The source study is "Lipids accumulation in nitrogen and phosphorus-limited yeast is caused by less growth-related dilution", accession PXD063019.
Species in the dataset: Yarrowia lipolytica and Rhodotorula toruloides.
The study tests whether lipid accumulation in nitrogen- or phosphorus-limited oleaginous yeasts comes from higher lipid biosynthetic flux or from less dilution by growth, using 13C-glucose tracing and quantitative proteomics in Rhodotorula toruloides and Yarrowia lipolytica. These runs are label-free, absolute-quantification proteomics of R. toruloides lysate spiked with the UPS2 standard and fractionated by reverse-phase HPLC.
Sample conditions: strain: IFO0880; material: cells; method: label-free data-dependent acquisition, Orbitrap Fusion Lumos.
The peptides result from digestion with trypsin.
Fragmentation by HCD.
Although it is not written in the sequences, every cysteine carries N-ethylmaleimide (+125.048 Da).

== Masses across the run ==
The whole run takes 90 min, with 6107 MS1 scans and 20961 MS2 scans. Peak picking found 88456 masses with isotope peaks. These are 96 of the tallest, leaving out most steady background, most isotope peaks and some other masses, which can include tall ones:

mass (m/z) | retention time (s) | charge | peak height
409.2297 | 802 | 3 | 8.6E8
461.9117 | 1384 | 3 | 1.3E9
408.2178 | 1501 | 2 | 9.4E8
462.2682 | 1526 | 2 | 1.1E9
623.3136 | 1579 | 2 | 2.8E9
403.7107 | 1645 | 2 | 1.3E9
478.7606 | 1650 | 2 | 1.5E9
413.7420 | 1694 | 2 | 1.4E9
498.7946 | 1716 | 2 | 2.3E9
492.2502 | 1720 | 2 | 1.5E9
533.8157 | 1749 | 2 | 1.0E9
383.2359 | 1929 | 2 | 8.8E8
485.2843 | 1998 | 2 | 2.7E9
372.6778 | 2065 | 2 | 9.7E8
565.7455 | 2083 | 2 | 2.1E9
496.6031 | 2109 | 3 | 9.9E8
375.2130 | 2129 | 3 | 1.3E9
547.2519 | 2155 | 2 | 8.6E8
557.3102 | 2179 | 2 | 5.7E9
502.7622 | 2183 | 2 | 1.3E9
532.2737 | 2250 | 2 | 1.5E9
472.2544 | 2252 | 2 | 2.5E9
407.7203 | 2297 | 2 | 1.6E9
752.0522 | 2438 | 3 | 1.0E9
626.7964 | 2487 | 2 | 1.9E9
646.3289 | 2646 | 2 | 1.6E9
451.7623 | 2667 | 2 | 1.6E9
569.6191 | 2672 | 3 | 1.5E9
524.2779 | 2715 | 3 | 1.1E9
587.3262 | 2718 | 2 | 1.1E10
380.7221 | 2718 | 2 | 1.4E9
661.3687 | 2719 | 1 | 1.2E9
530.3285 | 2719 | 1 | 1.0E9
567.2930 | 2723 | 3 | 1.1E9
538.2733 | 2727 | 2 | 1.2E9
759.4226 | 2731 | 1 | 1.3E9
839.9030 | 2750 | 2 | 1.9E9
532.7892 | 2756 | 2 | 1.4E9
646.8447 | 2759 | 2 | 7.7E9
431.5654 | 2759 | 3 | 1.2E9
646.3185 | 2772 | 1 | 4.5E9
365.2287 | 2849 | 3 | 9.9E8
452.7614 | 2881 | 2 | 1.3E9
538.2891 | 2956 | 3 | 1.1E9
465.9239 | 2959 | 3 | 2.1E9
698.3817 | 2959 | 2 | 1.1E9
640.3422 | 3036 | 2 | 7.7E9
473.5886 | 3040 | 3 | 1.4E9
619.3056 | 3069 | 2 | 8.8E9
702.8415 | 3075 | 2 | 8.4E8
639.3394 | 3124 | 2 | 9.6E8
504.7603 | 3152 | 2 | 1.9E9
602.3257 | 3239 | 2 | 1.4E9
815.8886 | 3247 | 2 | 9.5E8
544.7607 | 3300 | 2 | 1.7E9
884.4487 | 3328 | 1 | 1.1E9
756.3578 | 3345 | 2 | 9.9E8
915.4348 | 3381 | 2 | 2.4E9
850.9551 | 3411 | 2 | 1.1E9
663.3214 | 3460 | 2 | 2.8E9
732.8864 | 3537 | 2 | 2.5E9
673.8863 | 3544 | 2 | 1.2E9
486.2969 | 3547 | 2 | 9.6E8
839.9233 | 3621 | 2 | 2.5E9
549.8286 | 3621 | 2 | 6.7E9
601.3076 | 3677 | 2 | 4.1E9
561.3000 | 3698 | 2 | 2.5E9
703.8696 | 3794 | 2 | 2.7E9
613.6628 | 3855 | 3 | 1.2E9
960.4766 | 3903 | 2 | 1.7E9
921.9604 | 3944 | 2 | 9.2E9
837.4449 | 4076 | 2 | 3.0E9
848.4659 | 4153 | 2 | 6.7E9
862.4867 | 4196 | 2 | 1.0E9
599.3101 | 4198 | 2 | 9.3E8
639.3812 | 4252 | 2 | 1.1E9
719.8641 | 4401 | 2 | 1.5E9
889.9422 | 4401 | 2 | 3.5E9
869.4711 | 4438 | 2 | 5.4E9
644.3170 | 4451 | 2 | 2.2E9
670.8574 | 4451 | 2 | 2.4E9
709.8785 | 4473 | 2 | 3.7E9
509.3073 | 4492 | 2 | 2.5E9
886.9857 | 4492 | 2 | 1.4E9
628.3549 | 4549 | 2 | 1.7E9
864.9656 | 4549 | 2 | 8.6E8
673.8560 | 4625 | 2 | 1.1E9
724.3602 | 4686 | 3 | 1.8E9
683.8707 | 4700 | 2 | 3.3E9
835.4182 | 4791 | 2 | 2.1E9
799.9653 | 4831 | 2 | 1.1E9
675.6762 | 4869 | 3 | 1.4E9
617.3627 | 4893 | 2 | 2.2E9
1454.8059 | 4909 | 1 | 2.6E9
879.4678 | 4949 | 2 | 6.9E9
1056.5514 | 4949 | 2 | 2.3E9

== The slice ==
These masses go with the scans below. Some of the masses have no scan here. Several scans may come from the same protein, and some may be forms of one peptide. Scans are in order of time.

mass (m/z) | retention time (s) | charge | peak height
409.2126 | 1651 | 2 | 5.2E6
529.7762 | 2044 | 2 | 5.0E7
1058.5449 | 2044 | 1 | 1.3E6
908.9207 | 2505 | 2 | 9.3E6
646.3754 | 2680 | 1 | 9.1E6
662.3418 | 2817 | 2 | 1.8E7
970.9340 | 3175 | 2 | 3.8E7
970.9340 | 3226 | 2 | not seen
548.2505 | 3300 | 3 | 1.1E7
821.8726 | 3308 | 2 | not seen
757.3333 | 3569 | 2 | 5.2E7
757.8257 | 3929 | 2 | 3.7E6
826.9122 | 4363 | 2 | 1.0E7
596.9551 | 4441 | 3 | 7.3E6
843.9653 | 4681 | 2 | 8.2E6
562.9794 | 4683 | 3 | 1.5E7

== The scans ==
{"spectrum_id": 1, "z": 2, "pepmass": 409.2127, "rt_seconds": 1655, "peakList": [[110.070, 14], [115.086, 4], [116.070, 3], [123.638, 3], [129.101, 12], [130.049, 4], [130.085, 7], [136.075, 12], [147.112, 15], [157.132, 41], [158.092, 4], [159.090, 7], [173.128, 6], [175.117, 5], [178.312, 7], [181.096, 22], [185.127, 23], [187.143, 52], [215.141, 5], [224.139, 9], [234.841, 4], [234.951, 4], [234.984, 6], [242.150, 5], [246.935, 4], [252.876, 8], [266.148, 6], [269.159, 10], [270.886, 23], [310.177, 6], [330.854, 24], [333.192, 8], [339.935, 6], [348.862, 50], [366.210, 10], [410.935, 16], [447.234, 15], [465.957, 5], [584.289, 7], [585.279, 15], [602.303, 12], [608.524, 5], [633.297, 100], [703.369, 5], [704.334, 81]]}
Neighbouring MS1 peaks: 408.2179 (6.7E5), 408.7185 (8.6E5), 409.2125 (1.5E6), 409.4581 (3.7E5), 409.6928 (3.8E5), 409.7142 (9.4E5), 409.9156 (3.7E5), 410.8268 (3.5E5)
Ion assignments: y1 +K 147.112; y2 +W 333.192; y4 +GG 447.234; y6 +GE 633.297; y7 +A 704.334; b2 +LA 185.127; b3 +G 242.150; y1-H2O 129.101; y1-NH3 130.085; b3-H2O 224.139; a2 157.132; Imm-W 159.090
Sequence: LAGEGGWK, probability 90%

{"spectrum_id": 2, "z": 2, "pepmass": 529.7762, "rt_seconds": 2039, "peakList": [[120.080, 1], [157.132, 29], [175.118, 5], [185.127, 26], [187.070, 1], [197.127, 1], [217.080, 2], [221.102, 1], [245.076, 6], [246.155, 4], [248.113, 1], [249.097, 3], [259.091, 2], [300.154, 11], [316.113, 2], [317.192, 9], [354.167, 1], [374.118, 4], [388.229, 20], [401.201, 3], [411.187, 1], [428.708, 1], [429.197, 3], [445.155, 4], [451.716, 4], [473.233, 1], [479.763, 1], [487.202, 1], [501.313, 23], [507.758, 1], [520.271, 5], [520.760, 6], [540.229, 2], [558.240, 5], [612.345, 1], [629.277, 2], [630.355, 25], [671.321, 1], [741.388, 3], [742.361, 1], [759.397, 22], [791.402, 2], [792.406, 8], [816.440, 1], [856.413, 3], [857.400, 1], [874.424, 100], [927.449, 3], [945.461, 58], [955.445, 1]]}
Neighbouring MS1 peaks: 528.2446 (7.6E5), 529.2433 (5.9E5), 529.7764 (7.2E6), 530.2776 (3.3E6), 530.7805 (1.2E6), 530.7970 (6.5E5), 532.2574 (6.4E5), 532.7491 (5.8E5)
Ion assignments: y1 +R 175.118; y2 +A 246.155; y3 +A 317.192; y4 +A 388.229; y5 +L 501.313; y6 +E 630.355; y7 +E 759.397; y8 +D 874.424; y9 +A 945.461; y9++ 473.233; b2 +IA 185.127; b3 +D 300.154; b4 +E 429.197; b5 +E 558.240; b6 +L 671.321; b7 +A 742.361; y6-H2O 612.345; y7-H2O 741.388; y8-H2O 856.413; y8-NH3 857.400; y8-H2O++ 428.708; y9-H2O 927.449; b4-H2O 411.187; b5-H2O 540.229; a2 157.132; a4 401.201; int AD 187.070; int DE-CO 217.080; int DE 245.076; int EE 259.091; int ADE 316.113; int DEE 374.118; int ADEE 445.155; int DEEL 487.202
Sequence: IADEELAAAR, probability 99%

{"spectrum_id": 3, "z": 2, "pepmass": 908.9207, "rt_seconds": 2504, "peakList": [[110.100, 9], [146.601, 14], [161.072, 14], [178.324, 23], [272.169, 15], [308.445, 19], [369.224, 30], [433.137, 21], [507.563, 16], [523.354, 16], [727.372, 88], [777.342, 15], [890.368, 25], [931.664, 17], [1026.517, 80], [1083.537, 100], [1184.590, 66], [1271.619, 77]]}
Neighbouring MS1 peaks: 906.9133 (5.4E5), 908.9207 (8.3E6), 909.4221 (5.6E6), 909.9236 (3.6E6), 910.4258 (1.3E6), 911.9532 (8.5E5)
Ion assignments: y2 +PR 272.169; y3 +P 369.224; y7 727.372; y10 +PTT 1026.517; y11 +G 1083.537; y12 +T 1184.590; y13 +S 1271.619; b4 433.137; a2 161.072
Sequence: GMEDLSTGPTTPSSSPPR, probability 90%

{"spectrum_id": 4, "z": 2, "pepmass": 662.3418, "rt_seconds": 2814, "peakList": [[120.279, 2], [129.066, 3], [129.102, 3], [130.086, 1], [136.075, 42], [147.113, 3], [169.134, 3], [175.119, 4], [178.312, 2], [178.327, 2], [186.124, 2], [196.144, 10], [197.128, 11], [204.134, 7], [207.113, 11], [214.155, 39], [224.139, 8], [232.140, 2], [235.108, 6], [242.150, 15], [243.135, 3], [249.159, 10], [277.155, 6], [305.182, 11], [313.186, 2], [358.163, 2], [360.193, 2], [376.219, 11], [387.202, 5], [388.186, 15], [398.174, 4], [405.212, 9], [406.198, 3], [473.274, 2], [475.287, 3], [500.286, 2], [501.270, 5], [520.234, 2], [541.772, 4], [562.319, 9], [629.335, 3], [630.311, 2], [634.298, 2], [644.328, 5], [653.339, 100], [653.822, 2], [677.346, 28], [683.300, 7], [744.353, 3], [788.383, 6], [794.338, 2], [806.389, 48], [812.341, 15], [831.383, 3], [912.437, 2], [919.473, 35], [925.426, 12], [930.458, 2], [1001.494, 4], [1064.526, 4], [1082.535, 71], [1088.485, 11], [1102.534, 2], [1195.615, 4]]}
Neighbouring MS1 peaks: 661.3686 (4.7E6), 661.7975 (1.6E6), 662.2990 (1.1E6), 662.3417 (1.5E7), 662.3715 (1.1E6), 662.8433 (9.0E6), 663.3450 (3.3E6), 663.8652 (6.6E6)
Ion assignments: y1 +K 147.113; y2 +G 204.134; y3 +T 305.182; y4 +A 376.219; y5 +V 475.287; y6 +S 562.319; y7 +D 677.346; y8 +E 806.389; y9 +L 919.473; y10 +Y 1082.535; y10++ 541.772; y11 +I 1195.615; b2 +QI 242.150; b3 +Y 405.212; y1-H2O 129.102; y1-NH3 130.086; y2-H2O 186.124; y8-H2O 788.383; y10-H2O 1064.526; b2-H2O 224.139; b3-H2O 387.202; b3-NH3 388.186; b4-H2O 500.286; b4-NH3 501.270; b5-H2O 629.335; b5-NH3 630.311; b6-H2O 744.353; b7-H2O 831.383; b8-H2O 930.458; b9-H2O 1001.494; b10-H2O 1102.534; a2 214.155; parent-H2O++ 653.339; int LE 243.135; int IY-CO 249.159; int IY 277.155; int LED 358.163; int YLE 406.198; Imm-Y 136.075
Sequence: QIYLEDSVATGK, probability 99%

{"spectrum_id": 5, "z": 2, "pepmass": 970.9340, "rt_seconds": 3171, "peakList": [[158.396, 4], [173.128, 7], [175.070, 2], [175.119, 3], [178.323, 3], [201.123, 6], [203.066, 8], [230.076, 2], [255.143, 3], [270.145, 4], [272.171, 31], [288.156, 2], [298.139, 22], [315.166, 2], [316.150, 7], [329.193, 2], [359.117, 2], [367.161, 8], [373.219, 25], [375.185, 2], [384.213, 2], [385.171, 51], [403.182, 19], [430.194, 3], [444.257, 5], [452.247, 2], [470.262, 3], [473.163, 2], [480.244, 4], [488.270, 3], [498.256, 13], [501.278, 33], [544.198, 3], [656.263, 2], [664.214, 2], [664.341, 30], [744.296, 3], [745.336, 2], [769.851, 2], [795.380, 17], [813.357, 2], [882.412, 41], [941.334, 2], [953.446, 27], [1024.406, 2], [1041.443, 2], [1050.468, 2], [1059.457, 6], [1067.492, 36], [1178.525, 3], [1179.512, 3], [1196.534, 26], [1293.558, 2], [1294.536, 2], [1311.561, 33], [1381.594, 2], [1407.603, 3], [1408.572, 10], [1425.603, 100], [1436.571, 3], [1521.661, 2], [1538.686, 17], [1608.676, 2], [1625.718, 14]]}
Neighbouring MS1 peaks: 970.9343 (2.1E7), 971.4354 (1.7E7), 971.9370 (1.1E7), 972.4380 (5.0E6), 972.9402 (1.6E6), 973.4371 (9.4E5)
Ion assignments: y1 +R 175.119; y2 +P 272.171; y3 +T 373.219; y4 +A 444.257; y5 +G 501.278; y6 +Y 664.341; y7 +M 795.380; y8 +S 882.412; y9 +A 953.446; y10 +N 1067.492; y11 +E 1196.534; y12 +D 1311.561; y13 +N 1425.603; y14 +I 1538.686; y14++ 769.851; y15 +S 1625.718; y15++ 813.357; b2 +DS 203.066; b3 +L 316.150; b4 +S 403.182; b7 +IND 745.336; b10 +ENA 1059.457; y2-NH3 255.143; y10-NH3 1050.468; y11-H2O 1178.525; y11-NH3 1179.512; y12-H2O 1293.558; y12-NH3 1294.536; y13-H2O 1407.603; y13-NH3 1408.572; y14-NH3 1521.661; b3-H2O 298.139; b4-H2O 385.171; b5-H2O 498.256; b10-H2O 1041.443; a2 175.070; a3 288.156; a4 375.185; int SL-CO 173.128; int SL 201.123; int ND 230.076; int ATP 270.145; int SIN 315.166; int NDE 359.117; int SIND 430.194; int NDEN 473.163
Sequence: DSLSINDENASMYGATPR, probability 99%

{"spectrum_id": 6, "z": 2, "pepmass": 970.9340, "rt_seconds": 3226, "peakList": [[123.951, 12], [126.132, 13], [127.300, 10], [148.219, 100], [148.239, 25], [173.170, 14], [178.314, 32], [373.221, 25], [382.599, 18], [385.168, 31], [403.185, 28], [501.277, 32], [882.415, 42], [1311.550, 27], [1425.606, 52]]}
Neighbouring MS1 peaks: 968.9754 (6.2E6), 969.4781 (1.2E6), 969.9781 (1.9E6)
The same precursor as scan 5. Recurring here: scan 5's b4, y3, y5, y8, y12 and y13.
Ion assignments: y3 +TPR 373.221; y5 +GA 501.277; y8 +SMY 882.415; y12 1311.550; y13 +N 1425.606; b4 403.185; b4-H2O 385.168
Sequence: DSLSINDENASMYGATPR, probability 90%

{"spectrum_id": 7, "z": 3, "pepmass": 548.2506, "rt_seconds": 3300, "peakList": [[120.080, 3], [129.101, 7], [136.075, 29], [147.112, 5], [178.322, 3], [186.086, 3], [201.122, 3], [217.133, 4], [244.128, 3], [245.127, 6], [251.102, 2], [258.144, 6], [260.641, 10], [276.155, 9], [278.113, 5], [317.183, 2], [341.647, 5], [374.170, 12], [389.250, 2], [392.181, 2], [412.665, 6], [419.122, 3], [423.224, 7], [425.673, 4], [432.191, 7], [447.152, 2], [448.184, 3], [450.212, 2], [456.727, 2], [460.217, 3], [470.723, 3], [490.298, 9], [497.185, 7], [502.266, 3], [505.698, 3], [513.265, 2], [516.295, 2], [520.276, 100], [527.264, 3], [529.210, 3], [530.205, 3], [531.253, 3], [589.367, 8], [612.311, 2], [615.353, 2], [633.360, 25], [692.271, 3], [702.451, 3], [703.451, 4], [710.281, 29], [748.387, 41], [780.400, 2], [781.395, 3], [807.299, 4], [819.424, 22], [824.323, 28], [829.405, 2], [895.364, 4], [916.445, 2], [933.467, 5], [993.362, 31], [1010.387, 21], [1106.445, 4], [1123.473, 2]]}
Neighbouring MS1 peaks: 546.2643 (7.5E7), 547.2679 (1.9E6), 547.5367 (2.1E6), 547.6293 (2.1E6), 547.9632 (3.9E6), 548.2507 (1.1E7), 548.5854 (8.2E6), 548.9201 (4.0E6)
Ion assignments: y1 +K 147.112; y2 +E 276.155; y3 +F 423.224; y4 +P 520.276; y4++ 260.641; y5 +I 633.360; y5++ 317.183; y6 +D 748.387; y7 +A 819.424; y8 +N 933.467; b2 +KN[Deamidated] 244.128; b4 +GM 432.191; b6 +DY 710.281; b7 +N 824.323; b7++ 412.665; b8 +A 895.364; b8++ 448.184; b9 +D 1010.387; b9++ 505.698; b10 +I 1123.473; y1-H2O 129.101; y2-H2O 258.144; y4-H2O 502.266; y5-H2O 615.353; y8-NH3 916.445; b5-H2O 529.210; b6-H2O 692.271; b7-NH3 807.299; b9-NH3 993.362; b9-NH3++ 497.185; b10-NH3 1106.445; int NA 186.086; int PF-CO 217.133; int PF 245.127; int YN 278.113; int PFE 374.170; int N[Deamidated]GMD 419.122; Imm-F 120.080; Imm-Y 136.075
Sequence: KN[Deamidated]GMDYNADIPFEK, probability 99%

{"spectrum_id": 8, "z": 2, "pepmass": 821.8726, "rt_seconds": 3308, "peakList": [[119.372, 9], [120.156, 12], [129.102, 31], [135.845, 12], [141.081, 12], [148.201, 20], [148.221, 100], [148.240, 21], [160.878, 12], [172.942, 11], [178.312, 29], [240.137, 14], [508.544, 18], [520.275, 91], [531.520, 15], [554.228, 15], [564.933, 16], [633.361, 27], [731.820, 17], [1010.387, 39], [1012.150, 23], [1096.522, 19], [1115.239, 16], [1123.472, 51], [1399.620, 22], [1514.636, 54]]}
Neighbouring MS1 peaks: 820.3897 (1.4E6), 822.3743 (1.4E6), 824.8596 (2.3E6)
Same neutral mass as scan 7, at another charge and at about the same time. Shared peaks include that scan's b9, b10, y4 and y5.
Ion assignments: y4 520.275; y5 +I 633.361; y9 1096.522; y12 +GMD 1399.620; y13 +N[Deamidated] 1514.636; b9 1010.387; b10 +I 1123.472; y1-H2O 129.102
Sequence: KN[Deamidated]GMDYNADIPFEK, probability 90%

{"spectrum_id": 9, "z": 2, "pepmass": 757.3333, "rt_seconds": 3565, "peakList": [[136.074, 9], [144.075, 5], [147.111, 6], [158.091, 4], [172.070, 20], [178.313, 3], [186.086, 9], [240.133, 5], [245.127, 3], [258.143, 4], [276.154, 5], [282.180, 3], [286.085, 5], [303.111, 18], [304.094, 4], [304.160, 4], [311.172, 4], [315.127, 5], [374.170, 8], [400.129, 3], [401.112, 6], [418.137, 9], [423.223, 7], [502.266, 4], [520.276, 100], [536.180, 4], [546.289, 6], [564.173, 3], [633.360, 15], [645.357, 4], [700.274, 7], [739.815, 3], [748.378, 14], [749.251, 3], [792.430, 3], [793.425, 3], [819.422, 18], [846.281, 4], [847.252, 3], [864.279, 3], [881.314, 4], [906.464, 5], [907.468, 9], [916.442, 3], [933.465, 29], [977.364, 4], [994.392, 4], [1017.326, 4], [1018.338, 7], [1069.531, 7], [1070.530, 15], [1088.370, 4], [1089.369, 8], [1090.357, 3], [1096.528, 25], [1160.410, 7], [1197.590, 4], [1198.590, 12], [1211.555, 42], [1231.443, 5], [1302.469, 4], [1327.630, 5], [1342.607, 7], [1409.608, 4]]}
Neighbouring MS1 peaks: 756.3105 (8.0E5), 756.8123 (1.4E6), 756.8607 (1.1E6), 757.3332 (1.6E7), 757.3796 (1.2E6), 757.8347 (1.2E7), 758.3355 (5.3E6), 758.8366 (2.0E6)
Against scan 7, the neutral mass is about 129.08 Da lighter. The peaks in common include that scan's y1, y2, y3, y4, y5, y6, y7 and y8. Moved by the same mass: that scan's b4 to 303.111 (b3 here), b9 to 881.314 (b8 here), b10 to 994.392 (b9 here).
Ion assignments: y1 +K 147.111; y2 +E 276.154; y3 +F 423.223; y4 +P 520.276; y5 +I 633.360; y6 +D 748.378; y7 +A 819.422; y8 +N 933.465; y9 +Y 1096.528; y10 +D 1211.555; y11 +M 1342.607; b2 +NG 172.070; b3 +M 303.111; b4 +D 418.137; b8 881.314; b9 +I 994.392; y2-H2O 258.143; y4-H2O 502.266; y8-NH3 916.442; b3-NH3 286.085; b4-H2O 400.129; b4-NH3 401.112; b5-NH3 564.173; b7-NH3 749.251; b8-NH3 864.279; b9-NH3 977.364; a2 144.075; int NA-CO 158.091; int NA 186.086; int PF 245.127; int GMD 304.094; int PFE 374.170; Imm-Y 136.074
Sequence: NGMDYNADIPFEK, probability 99%

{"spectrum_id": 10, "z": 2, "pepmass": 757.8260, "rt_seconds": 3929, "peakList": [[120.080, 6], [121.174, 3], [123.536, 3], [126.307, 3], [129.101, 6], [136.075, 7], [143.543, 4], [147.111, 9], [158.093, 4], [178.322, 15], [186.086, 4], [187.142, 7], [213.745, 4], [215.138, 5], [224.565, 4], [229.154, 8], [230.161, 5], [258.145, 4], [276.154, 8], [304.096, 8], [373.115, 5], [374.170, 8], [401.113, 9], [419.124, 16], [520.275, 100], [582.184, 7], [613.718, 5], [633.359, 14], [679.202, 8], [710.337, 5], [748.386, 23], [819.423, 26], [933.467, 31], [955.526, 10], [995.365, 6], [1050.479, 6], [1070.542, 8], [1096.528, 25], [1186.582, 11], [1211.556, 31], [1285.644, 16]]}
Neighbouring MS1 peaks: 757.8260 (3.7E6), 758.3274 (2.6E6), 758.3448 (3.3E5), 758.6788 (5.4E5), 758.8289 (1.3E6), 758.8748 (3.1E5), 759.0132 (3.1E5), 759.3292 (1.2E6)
Against scan 9, this peptide measures about 0.99 Da heavier. Shared peaks include that scan's y2, y4, y5, y6, y7, y8, y9 and y10. Moved by the same mass: that scan's b3 to 304.096, b4 to 419.124, b9 to 995.365.
Ion assignments: y1 +K 147.111; y2 +E 276.154; y4 +PF 520.275; y5 +I 633.359; y6 +D 748.386; y7 +A 819.423; y8 +N 933.467; y9 +Y 1096.528; y10 +D 1211.556; b3 +N[Deamidated]GM 304.096; b4 +D 419.124; b5 +Y 582.184; b9 995.365; y1-H2O 129.101; y2-H2O 258.145; b4-H2O 401.113; b6-NH3 679.202; int NA-CO 158.093; int NA 186.086; int PFE 374.170; Imm-F 120.080; Imm-Y 136.075
Sequence: N[Deamidated]GMDYNADIPFEK, probability 95%

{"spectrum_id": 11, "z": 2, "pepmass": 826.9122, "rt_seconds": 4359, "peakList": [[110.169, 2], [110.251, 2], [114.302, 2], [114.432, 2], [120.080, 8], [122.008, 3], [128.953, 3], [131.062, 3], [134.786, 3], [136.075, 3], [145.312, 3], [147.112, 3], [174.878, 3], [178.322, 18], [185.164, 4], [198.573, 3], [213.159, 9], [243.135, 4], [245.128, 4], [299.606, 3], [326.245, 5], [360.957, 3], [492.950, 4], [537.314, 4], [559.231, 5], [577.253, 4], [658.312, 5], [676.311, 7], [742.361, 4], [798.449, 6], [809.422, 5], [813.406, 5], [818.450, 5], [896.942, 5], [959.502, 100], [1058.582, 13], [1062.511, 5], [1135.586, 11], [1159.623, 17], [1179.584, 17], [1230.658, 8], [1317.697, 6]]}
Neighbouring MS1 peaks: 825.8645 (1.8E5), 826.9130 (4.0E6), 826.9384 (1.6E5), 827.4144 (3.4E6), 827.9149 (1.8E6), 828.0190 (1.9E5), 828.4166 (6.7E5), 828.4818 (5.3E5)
Ion assignments: y1 +K 147.112; y9 959.502; y10 +V 1058.582; y11 +T 1159.623; y12 +A 1230.658; y13 +S 1317.697; b6-H2O 577.253; b7-H2O 676.311; int EL 243.135; Imm-F 120.080
Sequence: GMFSATVPSSVEELAK, probability 90%

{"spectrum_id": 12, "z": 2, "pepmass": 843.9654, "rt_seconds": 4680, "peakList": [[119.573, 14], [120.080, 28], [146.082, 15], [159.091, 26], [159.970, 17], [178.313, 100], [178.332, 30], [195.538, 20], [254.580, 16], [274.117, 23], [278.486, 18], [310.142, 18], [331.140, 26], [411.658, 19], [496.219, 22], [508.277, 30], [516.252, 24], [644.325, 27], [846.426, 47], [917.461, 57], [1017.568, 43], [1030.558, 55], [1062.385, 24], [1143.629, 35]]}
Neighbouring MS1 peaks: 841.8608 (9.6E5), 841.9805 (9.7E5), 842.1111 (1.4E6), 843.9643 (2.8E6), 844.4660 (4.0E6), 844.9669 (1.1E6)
Ion assignments: y7 846.426; y8 +A 917.461; y9 +L 1030.558; y10 +L 1143.629
Sequence: ETISLLLAGIEDERK, probability 90%

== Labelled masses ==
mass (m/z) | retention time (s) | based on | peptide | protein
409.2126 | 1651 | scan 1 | LAGEGGWK | RNA helicase (A0A0K3CPJ3)
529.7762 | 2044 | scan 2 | IADEELAAAR | Pre-mRNA-splicing factor CEF1 (A0A0K3CFY4)
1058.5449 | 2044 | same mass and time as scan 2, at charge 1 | IADEELAAAR | Pre-mRNA-splicing factor CEF1 (A0A0K3CFY4)
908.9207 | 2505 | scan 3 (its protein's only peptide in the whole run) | GMEDLSTGPTTPSSSPPR | RRM domain-containing protein (A0A2T0A3C2) (rests on one peptide)
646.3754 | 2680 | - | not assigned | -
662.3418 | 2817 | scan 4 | QIYLEDSVATGK | Nrap protein-domain containing protein (A0A0K3C608)
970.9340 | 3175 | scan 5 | DSLSINDENASMYGATPR | Pre-mRNA-splicing factor CEF1 (A0A0K3CFY4)
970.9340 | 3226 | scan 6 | DSLSINDENASMYGATPR | Pre-mRNA-splicing factor CEF1 (A0A0K3CFY4)
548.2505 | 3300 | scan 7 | KN[Deamidated]GMDYNADIPFEK | Pre-mRNA-splicing factor CEF1 (A0A0K3CFY4)
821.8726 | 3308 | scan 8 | KN[Deamidated]GMDYNADIPFEK | Pre-mRNA-splicing factor CEF1 (A0A0K3CFY4)
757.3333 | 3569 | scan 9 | NGMDYNADIPFEK | Pre-mRNA-splicing factor CEF1 (A0A0K3CFY4)
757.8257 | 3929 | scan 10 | N[Deamidated]GMDYNADIPFEK | Pre-mRNA-splicing factor CEF1 (A0A0K3CFY4)
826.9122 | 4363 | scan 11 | GMFSATVPSSVEELAK | RNA helicase (A0A0K3CPJ3)
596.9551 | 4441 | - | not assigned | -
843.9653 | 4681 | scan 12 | ETISLLLAGIEDERK | Nrap protein-domain containing protein (A0A0K3C608)
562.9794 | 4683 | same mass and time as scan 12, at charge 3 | ETISLLLAGIEDERK | Nrap protein-domain containing protein (A0A0K3C608)

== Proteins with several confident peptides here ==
- Scans 1 and 11: 2 peptides of RNA helicase (FGENESH: predicted gene_15.40, A0A0K3CPJ3). These scans cover residues 222-229 and 361-376 of its 650 residues.
- Scans 2, 5, 6, 7, 8, 9 and 10: 4 peptides of Pre-mRNA-splicing factor CEF1 (FGENESH: predicted gene_3.423, A0A0K3CFY4). These scans cover residues 213-226, 457-474 and 632-641 of its 838 residues.
- Scans 4 and 12: 2 peptides of Nrap protein-domain containing protein (FGENESH: predicted gene_2.164, A0A0K3C608). These scans cover residues 576-590 and 787-798 of its 1308 residues.